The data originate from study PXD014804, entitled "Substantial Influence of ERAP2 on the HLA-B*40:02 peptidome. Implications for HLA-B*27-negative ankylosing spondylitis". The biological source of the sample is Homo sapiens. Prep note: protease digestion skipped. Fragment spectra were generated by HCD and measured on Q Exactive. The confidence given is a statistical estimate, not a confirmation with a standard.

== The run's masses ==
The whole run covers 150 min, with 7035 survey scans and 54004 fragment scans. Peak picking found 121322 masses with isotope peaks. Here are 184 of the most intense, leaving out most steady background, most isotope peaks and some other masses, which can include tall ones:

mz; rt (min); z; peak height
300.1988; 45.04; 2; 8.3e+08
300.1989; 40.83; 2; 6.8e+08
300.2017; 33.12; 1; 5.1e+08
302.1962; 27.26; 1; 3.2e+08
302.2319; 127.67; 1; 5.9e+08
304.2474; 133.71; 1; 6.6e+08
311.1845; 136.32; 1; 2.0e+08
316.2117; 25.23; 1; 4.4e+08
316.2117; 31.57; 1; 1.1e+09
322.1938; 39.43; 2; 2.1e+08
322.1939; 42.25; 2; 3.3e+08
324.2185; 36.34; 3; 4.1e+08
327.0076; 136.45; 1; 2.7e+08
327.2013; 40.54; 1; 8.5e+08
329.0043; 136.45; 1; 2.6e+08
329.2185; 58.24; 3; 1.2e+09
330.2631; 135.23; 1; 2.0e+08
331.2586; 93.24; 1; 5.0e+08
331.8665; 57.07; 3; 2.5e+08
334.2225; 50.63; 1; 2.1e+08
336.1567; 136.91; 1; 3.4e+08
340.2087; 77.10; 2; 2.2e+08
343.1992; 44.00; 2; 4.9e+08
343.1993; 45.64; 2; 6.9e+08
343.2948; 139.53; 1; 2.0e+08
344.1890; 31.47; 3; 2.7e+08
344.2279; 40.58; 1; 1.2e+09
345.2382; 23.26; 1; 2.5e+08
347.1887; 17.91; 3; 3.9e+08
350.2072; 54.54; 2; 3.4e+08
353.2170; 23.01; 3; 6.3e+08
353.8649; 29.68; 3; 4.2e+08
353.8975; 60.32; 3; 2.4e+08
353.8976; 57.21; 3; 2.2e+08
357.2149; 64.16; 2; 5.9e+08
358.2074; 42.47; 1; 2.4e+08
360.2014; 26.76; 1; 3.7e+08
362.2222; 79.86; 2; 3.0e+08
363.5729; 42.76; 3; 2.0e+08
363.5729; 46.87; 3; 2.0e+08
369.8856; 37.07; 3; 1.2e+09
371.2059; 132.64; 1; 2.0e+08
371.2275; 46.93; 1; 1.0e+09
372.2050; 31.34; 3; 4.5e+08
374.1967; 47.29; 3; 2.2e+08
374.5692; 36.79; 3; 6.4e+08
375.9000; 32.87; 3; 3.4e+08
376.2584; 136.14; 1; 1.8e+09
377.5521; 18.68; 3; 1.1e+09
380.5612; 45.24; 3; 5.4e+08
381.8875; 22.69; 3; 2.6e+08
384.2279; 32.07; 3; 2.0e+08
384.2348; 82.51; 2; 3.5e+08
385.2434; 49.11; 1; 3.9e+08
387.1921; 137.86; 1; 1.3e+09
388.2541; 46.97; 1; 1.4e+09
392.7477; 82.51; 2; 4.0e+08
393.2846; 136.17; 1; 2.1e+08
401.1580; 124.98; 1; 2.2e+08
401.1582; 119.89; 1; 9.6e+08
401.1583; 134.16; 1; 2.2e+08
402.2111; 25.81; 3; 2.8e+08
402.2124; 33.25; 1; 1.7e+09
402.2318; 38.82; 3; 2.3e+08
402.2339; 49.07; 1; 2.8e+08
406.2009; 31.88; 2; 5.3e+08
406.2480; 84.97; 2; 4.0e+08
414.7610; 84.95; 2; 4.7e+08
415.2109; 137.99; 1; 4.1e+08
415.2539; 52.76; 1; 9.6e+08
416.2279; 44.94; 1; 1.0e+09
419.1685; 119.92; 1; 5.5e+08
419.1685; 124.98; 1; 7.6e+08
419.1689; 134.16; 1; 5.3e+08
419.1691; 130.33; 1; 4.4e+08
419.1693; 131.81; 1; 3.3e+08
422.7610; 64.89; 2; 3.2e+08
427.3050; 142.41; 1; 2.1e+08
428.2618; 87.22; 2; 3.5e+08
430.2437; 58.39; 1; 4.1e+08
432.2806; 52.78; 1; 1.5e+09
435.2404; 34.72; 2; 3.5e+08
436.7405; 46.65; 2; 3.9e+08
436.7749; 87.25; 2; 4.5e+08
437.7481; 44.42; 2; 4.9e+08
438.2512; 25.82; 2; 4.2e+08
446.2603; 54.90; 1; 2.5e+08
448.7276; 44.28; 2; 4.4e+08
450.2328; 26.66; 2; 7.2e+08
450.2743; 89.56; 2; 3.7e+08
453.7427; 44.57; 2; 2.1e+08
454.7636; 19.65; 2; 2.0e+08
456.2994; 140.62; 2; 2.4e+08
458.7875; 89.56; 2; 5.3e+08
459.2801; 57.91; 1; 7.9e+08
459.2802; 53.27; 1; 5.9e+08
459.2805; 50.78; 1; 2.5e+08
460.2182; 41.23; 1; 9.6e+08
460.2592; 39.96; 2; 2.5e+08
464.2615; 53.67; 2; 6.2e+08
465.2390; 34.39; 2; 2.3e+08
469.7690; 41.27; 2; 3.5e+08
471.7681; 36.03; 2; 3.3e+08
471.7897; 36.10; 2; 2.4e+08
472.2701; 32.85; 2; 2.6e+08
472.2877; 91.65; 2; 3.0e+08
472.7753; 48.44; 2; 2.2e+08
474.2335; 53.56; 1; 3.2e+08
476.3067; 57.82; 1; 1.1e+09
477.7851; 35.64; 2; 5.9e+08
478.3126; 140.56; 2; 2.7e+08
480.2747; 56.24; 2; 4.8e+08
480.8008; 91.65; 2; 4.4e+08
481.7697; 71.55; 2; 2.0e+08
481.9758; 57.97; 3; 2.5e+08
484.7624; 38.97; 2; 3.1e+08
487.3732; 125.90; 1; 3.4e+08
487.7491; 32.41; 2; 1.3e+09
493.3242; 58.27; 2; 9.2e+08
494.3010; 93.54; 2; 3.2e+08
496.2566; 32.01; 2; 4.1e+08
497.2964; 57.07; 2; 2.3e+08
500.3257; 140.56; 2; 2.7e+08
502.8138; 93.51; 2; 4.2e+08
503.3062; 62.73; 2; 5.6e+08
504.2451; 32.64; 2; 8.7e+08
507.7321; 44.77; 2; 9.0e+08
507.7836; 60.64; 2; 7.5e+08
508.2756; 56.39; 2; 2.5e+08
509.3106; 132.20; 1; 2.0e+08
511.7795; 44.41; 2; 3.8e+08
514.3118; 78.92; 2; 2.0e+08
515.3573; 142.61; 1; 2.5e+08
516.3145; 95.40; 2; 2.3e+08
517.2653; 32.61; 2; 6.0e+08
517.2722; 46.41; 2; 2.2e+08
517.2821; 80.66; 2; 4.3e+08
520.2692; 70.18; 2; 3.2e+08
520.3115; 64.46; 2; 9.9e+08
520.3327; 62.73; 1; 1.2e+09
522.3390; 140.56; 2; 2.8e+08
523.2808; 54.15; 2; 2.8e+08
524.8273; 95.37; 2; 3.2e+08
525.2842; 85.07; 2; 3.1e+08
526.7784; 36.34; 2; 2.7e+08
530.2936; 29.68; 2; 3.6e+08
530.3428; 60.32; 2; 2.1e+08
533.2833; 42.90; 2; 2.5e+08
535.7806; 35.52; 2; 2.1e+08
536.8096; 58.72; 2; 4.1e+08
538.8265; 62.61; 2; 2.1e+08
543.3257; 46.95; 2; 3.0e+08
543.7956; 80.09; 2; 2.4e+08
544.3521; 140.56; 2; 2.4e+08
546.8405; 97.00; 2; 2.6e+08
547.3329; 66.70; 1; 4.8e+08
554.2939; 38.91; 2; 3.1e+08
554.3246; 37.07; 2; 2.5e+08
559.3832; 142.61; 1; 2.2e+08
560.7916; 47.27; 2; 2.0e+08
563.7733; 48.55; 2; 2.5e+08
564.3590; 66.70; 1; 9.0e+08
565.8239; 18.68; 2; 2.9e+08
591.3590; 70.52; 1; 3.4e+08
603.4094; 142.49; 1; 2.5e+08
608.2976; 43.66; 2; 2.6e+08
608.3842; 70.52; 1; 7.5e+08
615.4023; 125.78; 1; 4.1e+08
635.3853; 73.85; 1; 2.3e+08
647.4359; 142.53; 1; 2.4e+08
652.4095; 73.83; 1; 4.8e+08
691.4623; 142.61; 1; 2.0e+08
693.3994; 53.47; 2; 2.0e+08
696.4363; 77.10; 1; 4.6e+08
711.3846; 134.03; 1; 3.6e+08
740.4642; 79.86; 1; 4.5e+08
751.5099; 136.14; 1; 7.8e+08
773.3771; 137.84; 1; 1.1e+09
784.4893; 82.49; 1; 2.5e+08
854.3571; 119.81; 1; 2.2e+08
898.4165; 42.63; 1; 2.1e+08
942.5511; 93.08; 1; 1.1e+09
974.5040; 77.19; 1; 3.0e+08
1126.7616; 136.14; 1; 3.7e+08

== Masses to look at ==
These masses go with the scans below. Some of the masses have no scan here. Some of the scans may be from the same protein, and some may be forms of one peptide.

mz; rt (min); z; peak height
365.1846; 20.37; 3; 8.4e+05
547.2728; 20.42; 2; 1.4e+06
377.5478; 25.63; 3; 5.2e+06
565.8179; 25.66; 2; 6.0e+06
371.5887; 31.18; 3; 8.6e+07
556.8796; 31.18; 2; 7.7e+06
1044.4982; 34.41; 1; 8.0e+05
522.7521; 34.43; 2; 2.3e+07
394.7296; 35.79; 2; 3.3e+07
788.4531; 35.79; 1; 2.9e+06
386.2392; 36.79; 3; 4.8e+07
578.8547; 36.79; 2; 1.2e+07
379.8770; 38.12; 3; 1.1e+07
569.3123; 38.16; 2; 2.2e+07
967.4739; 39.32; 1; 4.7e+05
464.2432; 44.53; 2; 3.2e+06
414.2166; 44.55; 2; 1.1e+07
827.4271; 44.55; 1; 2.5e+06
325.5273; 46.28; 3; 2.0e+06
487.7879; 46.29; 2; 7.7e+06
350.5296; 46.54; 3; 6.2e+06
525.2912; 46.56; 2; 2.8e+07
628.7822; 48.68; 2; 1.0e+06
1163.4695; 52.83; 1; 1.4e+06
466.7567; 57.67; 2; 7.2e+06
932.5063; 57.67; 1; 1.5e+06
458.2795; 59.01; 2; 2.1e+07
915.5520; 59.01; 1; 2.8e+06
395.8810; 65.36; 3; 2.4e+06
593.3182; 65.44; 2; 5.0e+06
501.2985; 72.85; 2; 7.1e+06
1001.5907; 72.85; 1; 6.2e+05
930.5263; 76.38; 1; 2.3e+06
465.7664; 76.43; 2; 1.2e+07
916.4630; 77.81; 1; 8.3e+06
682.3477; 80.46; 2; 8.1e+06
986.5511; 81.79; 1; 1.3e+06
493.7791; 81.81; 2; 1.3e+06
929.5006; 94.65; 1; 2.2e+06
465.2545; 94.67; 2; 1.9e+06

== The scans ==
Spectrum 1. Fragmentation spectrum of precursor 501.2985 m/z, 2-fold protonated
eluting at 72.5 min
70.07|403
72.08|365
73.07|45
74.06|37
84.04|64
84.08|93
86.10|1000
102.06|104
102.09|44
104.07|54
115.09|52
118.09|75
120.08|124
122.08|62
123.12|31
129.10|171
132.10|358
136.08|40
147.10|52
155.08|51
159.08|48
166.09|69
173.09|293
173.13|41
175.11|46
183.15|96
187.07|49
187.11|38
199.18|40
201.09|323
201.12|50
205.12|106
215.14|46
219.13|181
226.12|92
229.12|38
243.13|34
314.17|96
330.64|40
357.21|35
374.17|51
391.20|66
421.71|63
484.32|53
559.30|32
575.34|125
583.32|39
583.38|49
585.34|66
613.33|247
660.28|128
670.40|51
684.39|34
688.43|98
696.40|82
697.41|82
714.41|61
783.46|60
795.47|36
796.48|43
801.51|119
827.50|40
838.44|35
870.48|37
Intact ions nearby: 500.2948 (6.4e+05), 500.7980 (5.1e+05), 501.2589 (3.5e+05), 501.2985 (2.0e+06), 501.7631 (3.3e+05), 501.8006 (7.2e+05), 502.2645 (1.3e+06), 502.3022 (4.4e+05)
Peptide call: AELIKEVSL [0.99]
Protein: Beta-2-syntrophin (SNTB2, Q13425)
Ion assignments: 72.08 is imm(V), 84.04 is imm(E-H2O), 84.08 is imm(K-NH3), 86.10 is imm(L/I), 102.06 is imm(E), 132.10 is y1, 173.09 is a2, 187.11 is internal VS, 201.09 is b2, 201.12 is y2-H2O, 215.14 is internal EL-CO, 219.13 is y2, 229.12 is internal EV, 243.13 is internal EL, 314.17 is b3, 357.21 is internal KEV, 575.34 is y5, 684.39 is b6, 688.43 is y6, 783.46 is b7, 801.51 is y7

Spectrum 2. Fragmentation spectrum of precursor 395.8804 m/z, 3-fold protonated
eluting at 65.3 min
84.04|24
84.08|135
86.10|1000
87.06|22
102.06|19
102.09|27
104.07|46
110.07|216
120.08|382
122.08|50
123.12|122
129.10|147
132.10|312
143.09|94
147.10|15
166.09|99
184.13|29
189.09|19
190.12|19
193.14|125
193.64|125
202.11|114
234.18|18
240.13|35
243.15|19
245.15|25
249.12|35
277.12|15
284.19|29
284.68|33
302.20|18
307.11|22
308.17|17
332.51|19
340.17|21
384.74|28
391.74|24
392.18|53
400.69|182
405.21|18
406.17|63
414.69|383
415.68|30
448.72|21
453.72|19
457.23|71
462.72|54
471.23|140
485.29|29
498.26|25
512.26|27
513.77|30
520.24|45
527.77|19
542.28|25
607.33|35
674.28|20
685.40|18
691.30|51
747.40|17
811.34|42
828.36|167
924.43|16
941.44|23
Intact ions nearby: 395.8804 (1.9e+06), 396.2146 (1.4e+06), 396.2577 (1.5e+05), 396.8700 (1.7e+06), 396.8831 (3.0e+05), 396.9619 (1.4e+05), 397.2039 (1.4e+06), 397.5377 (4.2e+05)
Peptide call: KEFDNGHLLL [0.99]
Protein: E3 SUMO-protein ligase ZNF451 (ZNF451, Q9Y4E5)
Ion assignments: 84.04 is imm(E-H2O), 84.08 is imm(K-NH3), 86.10 is imm(L/I), 87.06 is imm(N), 102.06 is imm(E), 110.07 is imm(H), 120.08 is imm(F), 132.10 is y1, 240.13 is b2-H2O, 249.12 is internal EF-CO, 277.12 is internal EF, 308.17 is internal GHL, 405.21 is b3, 406.17 is b7-NH3++, 414.69 is b7++, 471.23 is b8++, 520.24 is b4, 527.77 is b9++, 674.28 is b6-NH3, 691.30 is b6, 811.34 is b7-NH3, 828.36 is b7, 941.44 is b8

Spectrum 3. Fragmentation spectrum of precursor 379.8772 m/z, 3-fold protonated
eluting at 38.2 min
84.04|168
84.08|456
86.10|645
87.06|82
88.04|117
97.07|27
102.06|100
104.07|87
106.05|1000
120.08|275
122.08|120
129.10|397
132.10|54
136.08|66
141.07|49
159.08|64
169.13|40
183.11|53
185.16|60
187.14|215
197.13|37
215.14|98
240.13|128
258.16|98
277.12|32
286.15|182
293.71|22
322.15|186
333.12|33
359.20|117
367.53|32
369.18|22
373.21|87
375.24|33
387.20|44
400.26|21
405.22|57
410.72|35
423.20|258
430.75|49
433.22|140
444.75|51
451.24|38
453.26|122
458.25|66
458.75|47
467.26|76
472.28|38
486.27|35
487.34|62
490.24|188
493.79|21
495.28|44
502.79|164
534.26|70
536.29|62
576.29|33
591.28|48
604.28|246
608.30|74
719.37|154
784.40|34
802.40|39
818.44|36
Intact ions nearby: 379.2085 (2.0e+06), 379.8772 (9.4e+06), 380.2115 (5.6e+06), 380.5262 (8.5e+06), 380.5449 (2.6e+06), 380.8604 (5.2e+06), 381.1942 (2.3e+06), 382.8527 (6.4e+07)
Peptide call: KEFEGKTLVS [0.99]
Protein: Heat shock protein HSP 90-alpha (HSP90AA1, P07900) (or a close relative)
Ion assignments: 84.04 is imm(E-H2O), 84.08 is imm(K-NH3), 86.10 is imm(L/I), 88.04 is y1-H2O, 102.06 is imm(E), 106.05 is y1, 120.08 is imm(F), 240.13 is b2-H2O, 387.20 is b3-H2O, 400.26 is internal GKTL, 405.22 is b3, 410.72 is b7++, 458.25 is b8-H2O++, 458.75 is b8-NH3++, 467.26 is b8++, 534.26 is b4, 591.28 is b5, 719.37 is b6, 802.40 is b7-H2O
Probable second peptide in the scan: REFGNLTRM(ox), charge 3, m/z 380.53; its peaks: 286.15 is b2, 322.15 is y2, 423.20 is y3, 433.22 is b3, 490.24 is b4, 536.29 is y4, 604.28 is b5

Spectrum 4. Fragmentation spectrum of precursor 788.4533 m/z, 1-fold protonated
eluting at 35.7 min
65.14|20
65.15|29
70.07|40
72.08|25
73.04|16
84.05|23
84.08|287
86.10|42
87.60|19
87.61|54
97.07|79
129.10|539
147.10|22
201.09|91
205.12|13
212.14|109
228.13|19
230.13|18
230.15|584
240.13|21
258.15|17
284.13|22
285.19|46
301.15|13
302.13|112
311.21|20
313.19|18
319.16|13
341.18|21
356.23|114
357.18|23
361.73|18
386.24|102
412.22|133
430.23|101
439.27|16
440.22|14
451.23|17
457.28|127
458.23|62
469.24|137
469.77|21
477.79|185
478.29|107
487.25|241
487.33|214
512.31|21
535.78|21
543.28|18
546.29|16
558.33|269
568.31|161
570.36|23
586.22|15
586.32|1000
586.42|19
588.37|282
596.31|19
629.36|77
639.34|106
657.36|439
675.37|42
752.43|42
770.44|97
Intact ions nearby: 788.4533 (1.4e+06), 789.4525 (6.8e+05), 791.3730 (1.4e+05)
Peptide call: AETKGVAL [0.99]
Protein: Argininosuccinate lyase (ASL, P04424)
Ion assignments: 72.08 is imm(V), 84.05 is imm(E-H2O), 84.08 is imm(K-NH3), 86.10 is imm(L/I), 201.09 is b2, 212.14 is internal TK-H2O, 228.13 is internal GVA, 230.15 is internal TK, 285.19 is internal KGV, 302.13 is b3, 356.23 is internal KGVA, 386.24 is internal TKGV, 412.22 is b4-H2O, 430.23 is b4, 469.24 is b5-H2O, 487.25 is b5, 487.33 is y5, 558.33 is a6, 568.31 is b6-H2O, 570.36 is y6-H2O, 586.32 is b6, 588.37 is y6, 629.36 is a7, 639.34 is b7-H2O, 657.36 is b7, 770.44 is precursor-H2O

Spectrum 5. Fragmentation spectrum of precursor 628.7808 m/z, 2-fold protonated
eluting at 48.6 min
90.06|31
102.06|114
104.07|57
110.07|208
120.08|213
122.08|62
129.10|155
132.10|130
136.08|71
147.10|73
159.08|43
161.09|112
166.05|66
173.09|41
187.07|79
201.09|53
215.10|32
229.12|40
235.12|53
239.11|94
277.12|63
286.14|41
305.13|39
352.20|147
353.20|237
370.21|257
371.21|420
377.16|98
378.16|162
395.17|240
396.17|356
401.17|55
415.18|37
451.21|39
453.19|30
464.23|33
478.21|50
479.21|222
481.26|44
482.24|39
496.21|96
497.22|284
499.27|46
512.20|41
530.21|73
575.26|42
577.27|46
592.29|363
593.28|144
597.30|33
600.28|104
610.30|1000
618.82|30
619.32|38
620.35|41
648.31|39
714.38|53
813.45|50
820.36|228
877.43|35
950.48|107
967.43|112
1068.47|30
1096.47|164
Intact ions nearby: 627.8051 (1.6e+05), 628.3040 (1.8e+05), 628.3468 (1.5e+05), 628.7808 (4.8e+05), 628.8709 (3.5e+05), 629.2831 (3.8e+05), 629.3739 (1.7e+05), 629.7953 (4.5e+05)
Peptide call: REYQAGDFEAA [0.90]
Protein: UDP-N-acetylglucosamine--peptide N-acetylglucosaminyltransferase 110 kDa subunit (OGT, O15294)
Ion assignments: 90.06 is y1, 102.06 is imm(E), 120.08 is imm(F), 136.08 is imm(Y), 161.09 is y2, 577.27 is b4, 648.31 is b5, 820.36 is b7, 967.43 is b8, 1068.47 is a9, 1096.47 is b9

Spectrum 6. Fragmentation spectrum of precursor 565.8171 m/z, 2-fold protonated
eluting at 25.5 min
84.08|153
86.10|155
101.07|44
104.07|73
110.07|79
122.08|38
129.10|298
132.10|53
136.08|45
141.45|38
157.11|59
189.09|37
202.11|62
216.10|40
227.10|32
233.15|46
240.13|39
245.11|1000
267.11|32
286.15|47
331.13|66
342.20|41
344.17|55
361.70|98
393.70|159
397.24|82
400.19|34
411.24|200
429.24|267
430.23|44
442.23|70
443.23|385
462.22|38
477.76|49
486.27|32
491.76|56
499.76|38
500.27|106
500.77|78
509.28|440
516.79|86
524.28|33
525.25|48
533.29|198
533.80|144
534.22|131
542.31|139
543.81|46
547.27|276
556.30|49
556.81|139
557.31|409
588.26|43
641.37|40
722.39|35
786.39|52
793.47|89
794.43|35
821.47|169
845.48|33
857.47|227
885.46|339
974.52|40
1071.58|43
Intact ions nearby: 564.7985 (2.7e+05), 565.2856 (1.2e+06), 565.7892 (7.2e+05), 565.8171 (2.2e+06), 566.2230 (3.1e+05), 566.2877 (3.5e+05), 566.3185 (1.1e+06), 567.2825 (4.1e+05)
Peptide call: REIQRQSTL [0.99]
Protein: HMG domain-containing protein 3 (HMGXB3, Q12766)
Ion assignments: 86.10 is imm(L/I), 101.07 is imm(Q), 132.10 is y1, 233.15 is y2, 286.15 is b2, 342.20 is b5++, 430.23 is y4-H2O, 500.27 is b8++, 509.28 is b4-H2O, 556.81 is precursor-H2O++, 557.31 is precursor-NH3++, 794.43 is b6-NH3, 845.48 is y7, 974.52 is y8

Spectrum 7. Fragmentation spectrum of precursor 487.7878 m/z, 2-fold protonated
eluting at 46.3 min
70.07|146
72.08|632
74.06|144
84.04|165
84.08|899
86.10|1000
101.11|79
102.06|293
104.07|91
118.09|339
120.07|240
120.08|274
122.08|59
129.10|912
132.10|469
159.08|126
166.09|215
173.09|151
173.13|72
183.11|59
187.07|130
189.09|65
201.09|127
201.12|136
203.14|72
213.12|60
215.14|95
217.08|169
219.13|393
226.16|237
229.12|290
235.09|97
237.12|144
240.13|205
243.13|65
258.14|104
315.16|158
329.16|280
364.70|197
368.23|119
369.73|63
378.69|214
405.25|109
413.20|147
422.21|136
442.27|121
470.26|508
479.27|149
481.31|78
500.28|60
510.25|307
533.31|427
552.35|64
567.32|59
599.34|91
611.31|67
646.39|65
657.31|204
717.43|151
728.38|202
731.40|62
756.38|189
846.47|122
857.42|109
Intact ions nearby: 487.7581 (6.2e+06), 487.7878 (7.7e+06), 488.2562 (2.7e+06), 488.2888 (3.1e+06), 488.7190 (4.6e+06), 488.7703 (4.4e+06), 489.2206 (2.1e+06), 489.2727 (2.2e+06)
Peptide call: KEALPKAAF [0.99]
Protein: Protein Red (IK, Q13123)
Ion assignments: 70.07 is imm(P), 84.04 is imm(E-H2O), 84.08 is imm(K-NH3), 86.10 is imm(L/I), 101.11 is a1, 102.06 is imm(E), 120.08 is imm(F), 166.09 is y1, 213.12 is b4-NH3++, 237.12 is y2, 240.13 is b2-H2O, 258.14 is b2, 368.23 is internal PKAA, 369.73 is b7++, 405.25 is b8++, 442.27 is b4, 479.27 is precursor-NH3++, 533.31 is y5, 646.39 is y6, 717.43 is y7, 846.47 is y8

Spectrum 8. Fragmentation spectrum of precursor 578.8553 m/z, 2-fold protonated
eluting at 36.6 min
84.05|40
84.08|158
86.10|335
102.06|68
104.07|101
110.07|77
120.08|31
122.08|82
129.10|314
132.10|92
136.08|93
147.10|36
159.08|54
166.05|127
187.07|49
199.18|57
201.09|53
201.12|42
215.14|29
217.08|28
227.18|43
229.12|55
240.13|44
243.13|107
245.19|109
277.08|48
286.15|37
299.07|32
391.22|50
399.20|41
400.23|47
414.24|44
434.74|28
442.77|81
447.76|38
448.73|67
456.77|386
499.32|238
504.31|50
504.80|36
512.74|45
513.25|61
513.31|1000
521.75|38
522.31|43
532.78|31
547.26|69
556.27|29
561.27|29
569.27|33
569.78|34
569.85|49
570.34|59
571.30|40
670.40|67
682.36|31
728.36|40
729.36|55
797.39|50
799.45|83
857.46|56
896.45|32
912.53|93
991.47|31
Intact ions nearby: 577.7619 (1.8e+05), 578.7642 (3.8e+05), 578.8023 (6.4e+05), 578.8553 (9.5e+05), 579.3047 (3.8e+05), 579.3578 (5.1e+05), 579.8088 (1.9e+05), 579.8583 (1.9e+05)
Peptide call: REKQKELIL [0.99]
Protein: RUN domain-containing protein 1 (RUNDC1, Q96C34)
Ion assignments: 84.05 is imm(E-H2O), 84.08 is imm(K-NH3), 86.10 is imm(L/I), 102.06 is imm(E), 132.10 is y1, 215.14 is internal EL-CO, 227.18 is y2-H2O, 243.13 is internal EL, 245.19 is y2, 286.15 is b2, 391.22 is b6-H2O++, 400.23 is b6++, 447.76 is b7-H2O++, 456.77 is b7++, 504.31 is b8-H2O++, 504.80 is b8-NH3++, 513.31 is b8++, 569.85 is precursor-H2O++, 570.34 is precursor-NH3++, 670.40 is b5, 799.45 is b6, 912.53 is b7

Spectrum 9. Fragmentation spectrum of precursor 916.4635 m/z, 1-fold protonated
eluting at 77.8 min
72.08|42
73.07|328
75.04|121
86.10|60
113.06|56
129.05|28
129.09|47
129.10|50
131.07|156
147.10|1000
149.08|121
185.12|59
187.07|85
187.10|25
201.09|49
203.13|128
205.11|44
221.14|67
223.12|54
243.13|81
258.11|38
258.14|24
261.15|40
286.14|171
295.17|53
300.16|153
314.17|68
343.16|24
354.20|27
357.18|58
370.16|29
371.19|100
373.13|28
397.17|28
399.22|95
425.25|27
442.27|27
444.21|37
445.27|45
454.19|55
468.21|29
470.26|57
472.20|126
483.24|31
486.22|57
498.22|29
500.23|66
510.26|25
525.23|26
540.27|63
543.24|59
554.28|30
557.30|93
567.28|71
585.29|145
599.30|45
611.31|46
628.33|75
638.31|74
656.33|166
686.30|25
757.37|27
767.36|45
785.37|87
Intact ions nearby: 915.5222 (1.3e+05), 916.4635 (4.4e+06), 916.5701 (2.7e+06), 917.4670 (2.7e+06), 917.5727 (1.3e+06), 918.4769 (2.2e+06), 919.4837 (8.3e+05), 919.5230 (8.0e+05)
Peptide call: GEVGELAEL [0.98]
Protein: dCTP pyrophosphatase 1 (DCTPP1, Q9H773)
Ion assignments: 72.08 is imm(V), 86.10 is imm(L/I), 187.07 is b2, 243.13 is y2-H2O, 258.14 is a3, 261.15 is y2, 286.14 is b3, 300.16 is internal GEL, 314.17 is y3-H2O, 343.16 is b4, 371.19 is internal GELA, 399.22 is internal VGEL, 444.21 is a5, 445.27 is y4, 454.19 is b5-H2O, 472.20 is b5, 567.28 is b6-H2O, 585.29 is b6, 628.33 is a7, 638.31 is b7-H2O, 656.33 is b7, 757.37 is a8, 767.36 is b8-H2O, 785.37 is b8

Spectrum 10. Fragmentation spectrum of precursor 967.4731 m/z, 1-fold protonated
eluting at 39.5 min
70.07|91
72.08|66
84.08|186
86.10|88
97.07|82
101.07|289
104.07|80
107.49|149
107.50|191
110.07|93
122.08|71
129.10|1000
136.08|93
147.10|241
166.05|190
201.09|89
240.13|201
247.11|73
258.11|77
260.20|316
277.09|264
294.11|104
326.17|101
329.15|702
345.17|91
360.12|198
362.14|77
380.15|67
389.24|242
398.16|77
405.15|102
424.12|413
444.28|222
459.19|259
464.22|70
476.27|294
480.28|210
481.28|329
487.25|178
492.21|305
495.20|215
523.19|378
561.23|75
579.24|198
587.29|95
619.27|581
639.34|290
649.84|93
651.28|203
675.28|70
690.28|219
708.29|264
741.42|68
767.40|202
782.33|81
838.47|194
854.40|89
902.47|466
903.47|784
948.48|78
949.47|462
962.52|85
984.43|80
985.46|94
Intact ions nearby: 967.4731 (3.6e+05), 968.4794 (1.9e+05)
Peptide call: AEQYSEKL [0.99]
Protein: UDP-N-acetylglucosamine--peptide N-acetylglucosaminyltransferase 110 kDa subunit (OGT, O15294)
Ion assignments: 84.08 is imm(K-NH3), 86.10 is imm(L/I), 101.07 is imm(Q), 136.08 is imm(Y), 201.09 is b2, 260.20 is y2, 329.15 is b3, 362.14 is internal YSE-H2O, 380.15 is internal YSE, 389.24 is y3, 464.22 is a4, 476.27 is y4, 492.21 is b4, 579.24 is b5, 639.34 is y5, 690.28 is b6-H2O, 708.29 is b6, 767.40 is y6, 949.47 is precursor-H2O

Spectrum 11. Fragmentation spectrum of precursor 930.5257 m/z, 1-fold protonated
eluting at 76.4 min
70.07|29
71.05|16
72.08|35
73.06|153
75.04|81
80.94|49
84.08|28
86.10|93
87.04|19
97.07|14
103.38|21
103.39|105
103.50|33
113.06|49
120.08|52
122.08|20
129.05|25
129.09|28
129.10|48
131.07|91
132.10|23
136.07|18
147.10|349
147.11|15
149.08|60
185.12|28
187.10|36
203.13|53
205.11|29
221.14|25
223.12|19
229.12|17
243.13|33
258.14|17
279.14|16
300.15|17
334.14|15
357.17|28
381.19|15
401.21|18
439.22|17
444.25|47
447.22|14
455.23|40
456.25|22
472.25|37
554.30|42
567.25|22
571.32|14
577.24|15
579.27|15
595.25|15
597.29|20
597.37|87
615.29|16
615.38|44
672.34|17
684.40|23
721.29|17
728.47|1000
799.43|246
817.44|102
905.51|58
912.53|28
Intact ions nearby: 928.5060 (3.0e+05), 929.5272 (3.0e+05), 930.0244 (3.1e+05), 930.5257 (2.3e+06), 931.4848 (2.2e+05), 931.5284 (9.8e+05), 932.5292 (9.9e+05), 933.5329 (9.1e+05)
Peptide call: SDLRVIDL [0.85]; else SIDRVLDI [0.10]
More than one sequence is compatible with the scan.
Protein: Scaffold attachment factor B1 (SAFB, Q15424)
Ion assignments under the best match: 72.08 is imm(V), 86.10 is imm(L/I), 132.10 is y1, 229.12 is y2-H2O, 455.23 is b4-NH3, 472.25 is b4, 554.30 is b5-NH3, 571.32 is b5, 597.37 is y5-H2O, 615.38 is y5, 684.40 is b6, 728.47 is y6, 799.43 is b7

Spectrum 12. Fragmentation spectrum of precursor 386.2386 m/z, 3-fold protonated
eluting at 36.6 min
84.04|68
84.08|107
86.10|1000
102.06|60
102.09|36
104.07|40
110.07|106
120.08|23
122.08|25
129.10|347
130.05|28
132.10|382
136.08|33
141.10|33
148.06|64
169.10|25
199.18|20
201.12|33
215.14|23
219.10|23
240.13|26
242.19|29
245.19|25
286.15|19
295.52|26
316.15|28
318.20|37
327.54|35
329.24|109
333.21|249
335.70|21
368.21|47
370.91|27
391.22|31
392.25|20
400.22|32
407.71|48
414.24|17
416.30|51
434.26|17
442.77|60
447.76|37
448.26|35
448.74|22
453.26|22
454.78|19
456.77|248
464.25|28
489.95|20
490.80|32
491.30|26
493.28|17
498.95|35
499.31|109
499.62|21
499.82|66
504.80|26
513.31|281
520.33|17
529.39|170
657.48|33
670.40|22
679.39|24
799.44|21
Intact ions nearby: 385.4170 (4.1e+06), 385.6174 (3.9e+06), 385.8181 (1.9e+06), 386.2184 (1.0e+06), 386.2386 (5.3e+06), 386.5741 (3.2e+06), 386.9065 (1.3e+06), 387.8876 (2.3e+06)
The same neutral mass as scan 8, in a different charge state and at about the same time. The peaks in common include scan 8's b2, b5, b6, b6++, b7++, b8++, y1 and y2.
Peptide call: REKQKELIL [0.99]
Protein: RUN domain-containing protein 1 (RUNDC1, Q96C34)
Ion assignments: 84.04 is imm(E-H2O), 84.08 is imm(K-NH3), 86.10 is imm(L/I), 102.06 is imm(E), 132.10 is y1, 245.19 is y2, 286.15 is b2, 335.70 is b5++, 391.22 is b6-H2O++, 400.22 is b6++, 414.24 is b3, 447.76 is b7-H2O++, 448.26 is b7-NH3++, 456.77 is b7++, 504.80 is b8-NH3++, 513.31 is b8++, 670.40 is b5, 799.44 is b6

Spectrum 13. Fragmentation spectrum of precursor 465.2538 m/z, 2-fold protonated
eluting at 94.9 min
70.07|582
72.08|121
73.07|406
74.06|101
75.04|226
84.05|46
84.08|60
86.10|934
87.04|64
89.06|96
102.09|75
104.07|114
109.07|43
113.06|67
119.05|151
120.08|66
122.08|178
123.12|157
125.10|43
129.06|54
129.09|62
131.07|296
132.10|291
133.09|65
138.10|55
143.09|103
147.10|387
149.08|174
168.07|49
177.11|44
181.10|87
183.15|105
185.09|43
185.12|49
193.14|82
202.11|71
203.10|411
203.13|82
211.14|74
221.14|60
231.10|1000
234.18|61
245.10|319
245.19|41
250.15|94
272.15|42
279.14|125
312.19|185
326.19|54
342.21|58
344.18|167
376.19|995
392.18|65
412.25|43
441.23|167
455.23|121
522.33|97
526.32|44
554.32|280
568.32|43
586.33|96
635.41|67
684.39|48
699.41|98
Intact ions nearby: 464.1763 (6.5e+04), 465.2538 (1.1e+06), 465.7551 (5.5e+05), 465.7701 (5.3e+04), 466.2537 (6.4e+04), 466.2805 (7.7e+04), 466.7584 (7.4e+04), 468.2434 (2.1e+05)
Peptide call: TEIPLPM(ox)L [0.99]
Protein: Septin-1 (SEPTIN1, Q8WYJ6)
Ion assignments: 70.07 is imm(P), 74.06 is a1, 84.05 is imm(E-H2O), 86.10 is imm(L/I), 132.10 is y1, 183.15 is internal IP-CO, 203.10 is a2, 211.14 is internal IP, 231.10 is b2, 245.10 is internal PM(ox), 279.14 is y2, 312.19 is y3-CH4SO, 344.18 is b3, 376.19 is y3, 441.23 is b4, 455.23 is internal PLPM(ox), 522.33 is y5-CH4SO, 526.32 is a5, 554.32 is b5, 586.33 is y5, 635.41 is y6-CH4SO, 699.41 is y6

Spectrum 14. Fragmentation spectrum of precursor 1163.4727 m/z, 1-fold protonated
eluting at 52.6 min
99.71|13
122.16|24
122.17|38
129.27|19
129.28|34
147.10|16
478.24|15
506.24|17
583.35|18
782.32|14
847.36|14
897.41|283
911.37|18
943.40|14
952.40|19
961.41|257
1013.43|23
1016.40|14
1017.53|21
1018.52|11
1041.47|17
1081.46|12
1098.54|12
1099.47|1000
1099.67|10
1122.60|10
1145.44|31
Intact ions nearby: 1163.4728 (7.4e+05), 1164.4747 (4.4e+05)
Peptide call: SDFRM(ox)EESF [0.98]
Protein: Lamina-associated polypeptide 2, isoforms beta/gamma (TMPO, P42167)
Ion assignments: 478.24 is a4, 506.24 is b4, 782.32 is b6, 847.36 is b7-CH4SO, 897.41 is y7-CH4SO, 911.37 is b7, 943.40 is y7-H2O, 961.41 is y7, 1099.47 is precursor-CH4SO, 1145.44 is precursor-H2O

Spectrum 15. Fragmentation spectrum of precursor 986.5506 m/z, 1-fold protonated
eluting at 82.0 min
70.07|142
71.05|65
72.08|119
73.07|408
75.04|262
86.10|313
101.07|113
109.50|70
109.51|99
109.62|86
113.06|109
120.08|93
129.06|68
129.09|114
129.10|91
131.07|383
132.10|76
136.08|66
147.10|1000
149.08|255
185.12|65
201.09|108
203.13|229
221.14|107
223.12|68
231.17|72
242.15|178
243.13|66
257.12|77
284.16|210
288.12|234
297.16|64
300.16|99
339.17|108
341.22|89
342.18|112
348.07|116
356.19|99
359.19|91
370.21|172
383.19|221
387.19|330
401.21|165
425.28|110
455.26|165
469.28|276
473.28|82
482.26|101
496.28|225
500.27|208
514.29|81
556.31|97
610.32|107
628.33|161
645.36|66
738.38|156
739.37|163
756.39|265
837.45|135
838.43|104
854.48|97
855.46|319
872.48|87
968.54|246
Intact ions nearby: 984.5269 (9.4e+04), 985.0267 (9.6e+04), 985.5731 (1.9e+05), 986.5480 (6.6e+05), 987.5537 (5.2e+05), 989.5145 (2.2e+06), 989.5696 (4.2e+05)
Peptide call: SEAVLQQVL [0.99]
Protein: CST complex subunit STN1 (STN1, Q9H668)
Ion assignments: 72.08 is imm(V), 86.10 is imm(L/I), 101.07 is imm(Q), 132.10 is y1, 231.17 is y2, 288.12 is b3, 300.16 is internal EAV, 341.22 is y3-H2O, 356.19 is internal QQV, 359.19 is a4, 370.21 is internal LQQ, 387.19 is b4, 469.28 is y4-H2O, 482.26 is b5-H2O, 500.27 is b5, 610.32 is b6-H2O, 628.33 is b6, 738.38 is b7-H2O, 739.37 is b7-NH3, 756.39 is b7, 837.45 is b8-H2O, 838.43 is b8-NH3, 855.46 is b8, 968.54 is precursor-H2O

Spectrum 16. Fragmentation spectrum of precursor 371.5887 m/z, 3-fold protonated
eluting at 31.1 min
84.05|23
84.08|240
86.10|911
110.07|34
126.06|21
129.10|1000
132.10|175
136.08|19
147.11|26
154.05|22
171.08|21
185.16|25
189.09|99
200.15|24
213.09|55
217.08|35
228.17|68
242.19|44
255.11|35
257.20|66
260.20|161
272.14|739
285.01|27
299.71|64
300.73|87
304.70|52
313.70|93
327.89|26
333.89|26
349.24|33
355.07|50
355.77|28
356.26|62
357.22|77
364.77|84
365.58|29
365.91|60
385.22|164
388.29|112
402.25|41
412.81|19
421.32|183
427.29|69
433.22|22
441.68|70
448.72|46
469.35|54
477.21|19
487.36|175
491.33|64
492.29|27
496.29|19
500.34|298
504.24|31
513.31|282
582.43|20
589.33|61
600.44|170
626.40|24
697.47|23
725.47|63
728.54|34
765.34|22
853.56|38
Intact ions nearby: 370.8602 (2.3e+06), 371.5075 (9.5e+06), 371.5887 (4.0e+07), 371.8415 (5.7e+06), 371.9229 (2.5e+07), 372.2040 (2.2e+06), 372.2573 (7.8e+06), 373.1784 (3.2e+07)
Peptide call: RDIKIVKKL [0.99]
Protein: T-complex protein 1 subunit delta (CCT4, P50991)
Ion assignments: 84.08 is imm(K-NH3), 86.10 is imm(L/I), 132.10 is y1, 228.17 is internal VK, 242.19 is y2-H2O, 255.11 is b2-NH3, 257.20 is internal KK, 260.20 is y2, 272.14 is b2, 300.73 is y5++, 304.70 is b5-H2O++, 313.70 is b5++, 356.26 is internal VKK, 357.22 is a3, 364.77 is y6++, 365.58 is precursor-H2O+++, 365.91 is precursor-NH3+++, 385.22 is b3, 388.29 is y3, 412.81 is y7-NH3++, 421.32 is y7++, 427.29 is b7++, 469.35 is y4-H2O, 487.36 is y4, 491.33 is b8++, 496.29 is b4-NH3, 513.31 is b4, 600.44 is y5, 626.40 is b5, 697.47 is a6, 725.47 is b6, 728.54 is y6, 853.56 is b7

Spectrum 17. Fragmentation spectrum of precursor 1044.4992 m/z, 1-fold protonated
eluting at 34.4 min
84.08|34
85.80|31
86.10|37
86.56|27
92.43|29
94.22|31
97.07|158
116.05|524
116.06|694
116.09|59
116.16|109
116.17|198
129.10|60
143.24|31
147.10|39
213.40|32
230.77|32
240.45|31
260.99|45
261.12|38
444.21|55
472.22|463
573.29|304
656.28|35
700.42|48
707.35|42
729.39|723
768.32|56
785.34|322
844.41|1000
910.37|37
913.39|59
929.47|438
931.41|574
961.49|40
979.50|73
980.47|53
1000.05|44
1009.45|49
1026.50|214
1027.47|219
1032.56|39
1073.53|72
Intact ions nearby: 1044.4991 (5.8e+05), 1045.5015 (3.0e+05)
Peptide call: AEDRPSEQL [0.98]
Protein: Histone deacetylase 7 (HDAC7, Q8WUI4)
Ion assignments: 86.10 is imm(L/I), 472.22 is b4, 573.29 is y5, 729.39 is y6, 768.32 is b7-NH3, 785.34 is b7, 844.41 is y7, 913.39 is b8, 1027.47 is precursor-NH3

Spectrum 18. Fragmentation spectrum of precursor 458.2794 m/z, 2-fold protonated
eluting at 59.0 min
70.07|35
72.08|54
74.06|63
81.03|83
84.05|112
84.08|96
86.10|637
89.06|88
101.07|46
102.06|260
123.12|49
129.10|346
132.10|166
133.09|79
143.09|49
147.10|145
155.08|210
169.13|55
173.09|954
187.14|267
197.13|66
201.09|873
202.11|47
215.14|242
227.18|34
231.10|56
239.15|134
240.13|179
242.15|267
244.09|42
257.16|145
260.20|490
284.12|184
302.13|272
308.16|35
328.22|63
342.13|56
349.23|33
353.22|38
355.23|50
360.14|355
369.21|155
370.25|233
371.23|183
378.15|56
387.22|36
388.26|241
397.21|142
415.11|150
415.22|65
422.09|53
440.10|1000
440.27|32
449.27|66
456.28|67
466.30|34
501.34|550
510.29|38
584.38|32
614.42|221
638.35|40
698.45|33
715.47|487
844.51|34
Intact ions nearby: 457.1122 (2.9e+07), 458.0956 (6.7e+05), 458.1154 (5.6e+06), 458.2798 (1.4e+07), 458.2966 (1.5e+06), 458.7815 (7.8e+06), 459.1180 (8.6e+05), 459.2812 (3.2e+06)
Peptide call: AETIIQKI [0.98]
Protein: Phosphatidylinositol 3,4,5-trisphosphate 5-phosphatase 1 (INPP5D, Q92835)
Ion assignments: 74.06 is imm(T), 84.05 is imm(E-H2O), 84.08 is imm(K-NH3), 86.10 is imm(L/I), 101.07 is imm(Q), 102.06 is imm(E), 132.10 is y1, 173.09 is a2, 187.14 is internal TI-CO, 197.13 is internal TI-H2O, 201.09 is b2, 215.14 is internal TI, 227.18 is internal II, 231.10 is internal ET, 242.15 is internal IQ, 257.16 is internal QK, 260.20 is y2, 284.12 is b3-H2O, 302.13 is b3, 328.22 is internal TII, 349.23 is y6-H2O++, 355.23 is internal IIQ, 370.25 is y3-H2O, 371.23 is y3-NH3, 387.22 is a4, 388.26 is y3, 397.21 is b4-H2O, 415.22 is b4, 449.27 is precursor-H2O++, 456.28 is internal TIIQ, 501.34 is y4, 510.29 is b5-H2O, 614.42 is y5, 638.35 is b6-H2O, 698.45 is y6-NH3, 715.47 is y6, 844.51 is y7

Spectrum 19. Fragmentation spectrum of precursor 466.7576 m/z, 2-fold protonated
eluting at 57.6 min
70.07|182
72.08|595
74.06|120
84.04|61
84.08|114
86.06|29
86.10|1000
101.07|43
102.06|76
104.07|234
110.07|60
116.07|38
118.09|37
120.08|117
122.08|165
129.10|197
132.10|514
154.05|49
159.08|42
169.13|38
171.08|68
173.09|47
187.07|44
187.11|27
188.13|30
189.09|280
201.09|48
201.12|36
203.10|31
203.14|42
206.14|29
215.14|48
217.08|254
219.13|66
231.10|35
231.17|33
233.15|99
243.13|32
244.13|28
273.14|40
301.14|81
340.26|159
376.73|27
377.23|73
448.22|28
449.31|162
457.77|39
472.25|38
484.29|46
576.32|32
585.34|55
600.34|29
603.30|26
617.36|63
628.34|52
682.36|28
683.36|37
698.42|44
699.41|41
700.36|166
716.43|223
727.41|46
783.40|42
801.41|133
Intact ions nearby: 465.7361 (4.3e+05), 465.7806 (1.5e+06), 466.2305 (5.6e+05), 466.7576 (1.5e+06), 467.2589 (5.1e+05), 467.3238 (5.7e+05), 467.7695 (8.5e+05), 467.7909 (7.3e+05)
Peptide call: SEVRLDTL [0.99]
Protein: Bridge-like lipid transfer protein family member 2 (BLTP2, Q14667)
Ion assignments: 72.08 is imm(V), 74.06 is imm(T), 84.04 is imm(E-H2O), 86.10 is imm(L/I), 102.06 is imm(E), 132.10 is y1, 189.09 is a2, 215.14 is y2-H2O, 217.08 is b2, 233.15 is y2, 472.25 is b4, 484.29 is internal VRLD, 585.34 is b5, 617.36 is y5, 698.42 is y6-H2O, 700.36 is b6, 716.43 is y6, 783.40 is b7-H2O, 801.41 is b7

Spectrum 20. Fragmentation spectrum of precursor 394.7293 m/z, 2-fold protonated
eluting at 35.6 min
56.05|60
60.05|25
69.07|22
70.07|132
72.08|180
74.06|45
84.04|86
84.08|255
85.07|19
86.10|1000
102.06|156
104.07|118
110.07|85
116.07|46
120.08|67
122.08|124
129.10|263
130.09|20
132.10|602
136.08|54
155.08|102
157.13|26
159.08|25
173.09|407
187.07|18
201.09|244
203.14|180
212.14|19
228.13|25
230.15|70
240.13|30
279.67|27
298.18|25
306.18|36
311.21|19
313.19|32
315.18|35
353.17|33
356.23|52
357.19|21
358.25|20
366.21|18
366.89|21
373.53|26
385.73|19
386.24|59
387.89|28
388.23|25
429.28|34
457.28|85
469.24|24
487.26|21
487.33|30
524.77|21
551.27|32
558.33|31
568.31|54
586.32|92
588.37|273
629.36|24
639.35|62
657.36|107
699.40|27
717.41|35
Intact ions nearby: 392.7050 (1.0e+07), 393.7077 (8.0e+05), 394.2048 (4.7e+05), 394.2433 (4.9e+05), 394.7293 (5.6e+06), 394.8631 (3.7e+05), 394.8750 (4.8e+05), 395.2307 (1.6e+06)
The same neutral mass as scan 4, in a different charge state and at about the same time. The peaks in common include scan 4's b2, b6, b7 and y6.
Peptide call: AETKGVAL [0.99]
Protein: Argininosuccinate lyase (ASL, P04424)
Ion assignments: 72.08 is imm(V), 74.06 is imm(T), 84.04 is imm(E-H2O), 84.08 is imm(K-NH3), 86.10 is imm(L/I), 102.06 is imm(E), 132.10 is y1, 173.09 is a2, 201.09 is b2, 203.14 is y2, 212.14 is internal TK-H2O, 228.13 is internal GVA, 230.15 is internal TK, 356.23 is internal KGVA, 385.73 is precursor-H2O++, 386.24 is internal TKGV, 469.24 is b5-H2O, 558.33 is a6, 568.31 is b6-H2O, 586.32 is b6, 588.37 is y6, 629.36 is a7, 639.35 is b7-H2O, 657.36 is b7, 699.40 is y7-H2O, 717.41 is y7

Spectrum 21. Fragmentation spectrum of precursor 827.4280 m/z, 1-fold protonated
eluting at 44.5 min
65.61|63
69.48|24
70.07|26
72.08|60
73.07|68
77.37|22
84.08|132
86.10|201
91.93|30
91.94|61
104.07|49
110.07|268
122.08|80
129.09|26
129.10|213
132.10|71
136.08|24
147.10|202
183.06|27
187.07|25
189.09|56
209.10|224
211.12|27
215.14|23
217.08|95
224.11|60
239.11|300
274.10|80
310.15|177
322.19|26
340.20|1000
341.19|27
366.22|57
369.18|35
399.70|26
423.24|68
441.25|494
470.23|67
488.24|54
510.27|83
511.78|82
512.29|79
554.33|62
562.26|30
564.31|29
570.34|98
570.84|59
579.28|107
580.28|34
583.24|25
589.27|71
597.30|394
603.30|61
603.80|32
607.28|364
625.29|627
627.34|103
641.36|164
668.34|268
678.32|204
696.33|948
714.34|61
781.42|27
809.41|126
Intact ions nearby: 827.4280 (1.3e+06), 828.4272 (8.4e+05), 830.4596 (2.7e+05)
Peptide call: GESITHAL [0.99]
Protein: Adenylyl cyclase-associated protein 1 (CAP1, Q01518)
Ion assignments: 86.10 is imm(L/I), 110.07 is imm(H), 132.10 is y1, 187.07 is b2, 189.09 is internal ES-CO, 209.10 is internal HA, 211.12 is internal TH-CO, 215.14 is internal IT, 217.08 is internal ES, 239.11 is internal TH, 274.10 is b3, 310.15 is internal THA, 322.19 is y3-H2O, 340.20 is y3, 369.18 is b4-H2O, 423.24 is y4-H2O, 441.25 is y4, 470.23 is b5-H2O, 488.24 is b5, 554.33 is y5, 597.30 is a6, 607.28 is b6-H2O, 625.29 is b6, 641.36 is y6, 668.34 is a7, 678.32 is b7-H2O, 696.33 is b7, 809.41 is precursor-H2O

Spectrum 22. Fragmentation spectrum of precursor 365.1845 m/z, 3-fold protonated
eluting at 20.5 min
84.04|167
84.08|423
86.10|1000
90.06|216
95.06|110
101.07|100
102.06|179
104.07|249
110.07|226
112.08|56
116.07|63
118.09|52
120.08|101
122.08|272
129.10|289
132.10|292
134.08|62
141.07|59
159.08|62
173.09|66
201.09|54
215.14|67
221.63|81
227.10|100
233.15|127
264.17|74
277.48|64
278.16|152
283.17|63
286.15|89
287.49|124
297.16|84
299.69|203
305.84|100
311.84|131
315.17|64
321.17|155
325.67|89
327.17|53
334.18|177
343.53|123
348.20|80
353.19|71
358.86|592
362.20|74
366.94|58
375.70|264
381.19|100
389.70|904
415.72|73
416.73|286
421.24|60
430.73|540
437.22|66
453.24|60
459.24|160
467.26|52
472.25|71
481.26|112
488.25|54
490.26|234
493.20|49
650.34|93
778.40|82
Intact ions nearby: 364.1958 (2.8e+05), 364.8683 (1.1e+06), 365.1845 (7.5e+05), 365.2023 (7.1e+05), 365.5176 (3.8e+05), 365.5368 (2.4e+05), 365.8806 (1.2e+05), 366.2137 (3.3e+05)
Peptide call: RELGHGQPEA [0.99]
Protein: Histone deacetylase 7 (HDAC7, Q8WUI4)
Ion assignments: 84.04 is imm(E-H2O), 86.10 is imm(L/I), 90.06 is y1, 101.07 is imm(Q), 102.06 is imm(E), 110.07 is imm(H), 201.09 is y2-H2O, 286.15 is b2, 297.16 is b5++, 325.67 is b6++, 381.19 is b7-NH3++, 389.70 is b7++, 650.34 is b6, 778.40 is b7

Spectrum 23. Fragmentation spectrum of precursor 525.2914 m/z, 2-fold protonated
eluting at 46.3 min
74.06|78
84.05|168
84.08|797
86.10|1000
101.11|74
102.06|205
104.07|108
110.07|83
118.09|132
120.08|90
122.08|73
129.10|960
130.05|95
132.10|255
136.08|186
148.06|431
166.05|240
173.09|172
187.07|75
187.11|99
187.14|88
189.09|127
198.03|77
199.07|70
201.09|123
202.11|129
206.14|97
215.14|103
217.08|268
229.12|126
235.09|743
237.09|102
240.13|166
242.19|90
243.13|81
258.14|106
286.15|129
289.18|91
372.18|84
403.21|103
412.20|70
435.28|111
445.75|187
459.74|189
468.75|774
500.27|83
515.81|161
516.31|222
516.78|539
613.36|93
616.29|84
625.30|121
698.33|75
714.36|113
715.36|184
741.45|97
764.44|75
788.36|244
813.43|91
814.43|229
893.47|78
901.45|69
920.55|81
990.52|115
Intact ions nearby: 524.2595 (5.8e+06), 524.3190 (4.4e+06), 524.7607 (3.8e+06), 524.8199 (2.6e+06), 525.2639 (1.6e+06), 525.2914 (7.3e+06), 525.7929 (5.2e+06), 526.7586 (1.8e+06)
Peptide call: REERAYIL [0.90]
Protein: T-complex protein 1 subunit delta (CCT4, P50991)
Ion assignments: 84.05 is imm(E-H2O), 86.10 is imm(L/I), 102.06 is imm(E), 132.10 is y1, 136.08 is imm(Y), 286.15 is b2, 403.21 is b6++, 459.74 is b7++, 516.78 is precursor-NH3++, 625.30 is b5-NH3, 764.44 is y6, 788.36 is b6-NH3, 893.47 is y7, 901.45 is b7-NH3

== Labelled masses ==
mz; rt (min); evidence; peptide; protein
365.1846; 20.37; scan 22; RELGHGQPEA; HDAC7
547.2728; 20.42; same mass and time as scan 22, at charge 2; RELGHGQPEA; HDAC7
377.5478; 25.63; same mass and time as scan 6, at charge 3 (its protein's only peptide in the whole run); REIQRQSTL; HMGXB3 (rests on one peptide)
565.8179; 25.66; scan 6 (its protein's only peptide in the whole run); REIQRQSTL; HMGXB3 (rests on one peptide)
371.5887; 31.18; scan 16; RDIKIVKKL; CCT4
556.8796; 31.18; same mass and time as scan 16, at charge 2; RDIKIVKKL; CCT4
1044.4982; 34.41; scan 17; AEDRPSEQL; HDAC7
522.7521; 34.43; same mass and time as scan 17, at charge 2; AEDRPSEQL; HDAC7
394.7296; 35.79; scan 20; AETKGVAL; ASL
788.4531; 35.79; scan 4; AETKGVAL; ASL
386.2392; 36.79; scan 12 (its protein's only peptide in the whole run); REKQKELIL; RUNDC1 (rests on one peptide)
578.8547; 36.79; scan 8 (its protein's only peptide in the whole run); REKQKELIL; RUNDC1 (rests on one peptide)
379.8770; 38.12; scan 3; KEFEGKTLVS; HSP90AA1 (or a close relative)
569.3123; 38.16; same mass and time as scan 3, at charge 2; KEFEGKTLVS; HSP90AA1 (or a close relative)
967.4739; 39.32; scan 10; AEQYSEKL; OGT
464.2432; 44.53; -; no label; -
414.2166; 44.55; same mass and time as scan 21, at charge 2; GESITHAL; CAP1
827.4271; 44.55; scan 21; GESITHAL; CAP1
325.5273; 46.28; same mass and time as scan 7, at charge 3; KEALPKAAF; IK
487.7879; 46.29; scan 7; KEALPKAAF; IK
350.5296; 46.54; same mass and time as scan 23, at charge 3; REERAYIL; CCT4
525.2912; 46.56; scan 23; REERAYIL; CCT4
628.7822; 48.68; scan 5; REYQAGDFEAA; OGT
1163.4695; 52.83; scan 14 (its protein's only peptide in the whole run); SDFRM(ox)EESF; TMPO (rests on one peptide)
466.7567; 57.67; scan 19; SEVRLDTL; BLTP2
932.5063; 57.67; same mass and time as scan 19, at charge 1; SEVRLDTL; BLTP2
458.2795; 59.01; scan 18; AETIIQKI; INPP5D
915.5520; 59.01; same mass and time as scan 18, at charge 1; AETIIQKI; INPP5D
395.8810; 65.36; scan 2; KEFDNGHLLL; ZNF451
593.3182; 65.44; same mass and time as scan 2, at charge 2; KEFDNGHLLL; ZNF451
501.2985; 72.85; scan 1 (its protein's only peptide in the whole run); AELIKEVSL; SNTB2 (rests on one peptide)
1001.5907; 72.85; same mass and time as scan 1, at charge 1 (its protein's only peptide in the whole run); AELIKEVSL; SNTB2 (rests on one peptide)
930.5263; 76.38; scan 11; SDLRVIDL; SAFB
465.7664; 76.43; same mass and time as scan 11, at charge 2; SDLRVIDL; SAFB
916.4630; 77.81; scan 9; GEVGELAEL; DCTPP1
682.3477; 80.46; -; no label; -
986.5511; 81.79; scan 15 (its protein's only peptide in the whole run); SEAVLQQVL; STN1 (rests on one peptide)
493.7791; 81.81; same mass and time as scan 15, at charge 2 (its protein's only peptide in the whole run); SEAVLQQVL; STN1 (rests on one peptide)
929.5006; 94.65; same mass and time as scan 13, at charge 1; TEIPLPM(ox)L; SEPTIN1
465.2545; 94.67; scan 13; TEIPLPM(ox)L; SEPTIN1

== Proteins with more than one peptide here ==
- Scans 5 and 10: 2 peptides of UDP-N-acetylglucosamine--peptide N-acetylglucosaminyltransferase 110 kDa subunit (OGT, O15294). These scans cover residues 30-40 and 689-696 of its 1046 residues.
- Scans 16 and 23: 2 peptides of T-complex protein 1 subunit delta (CCT4, P50991). These scans cover residues 206-214 and 277-284 of its 539 residues.
- Scans 17 and 22: 2 peptides of Histone deacetylase 7 (HDAC7, Q8WUI4). These scans cover residues 427-436 and 935-943 of its 952 residues.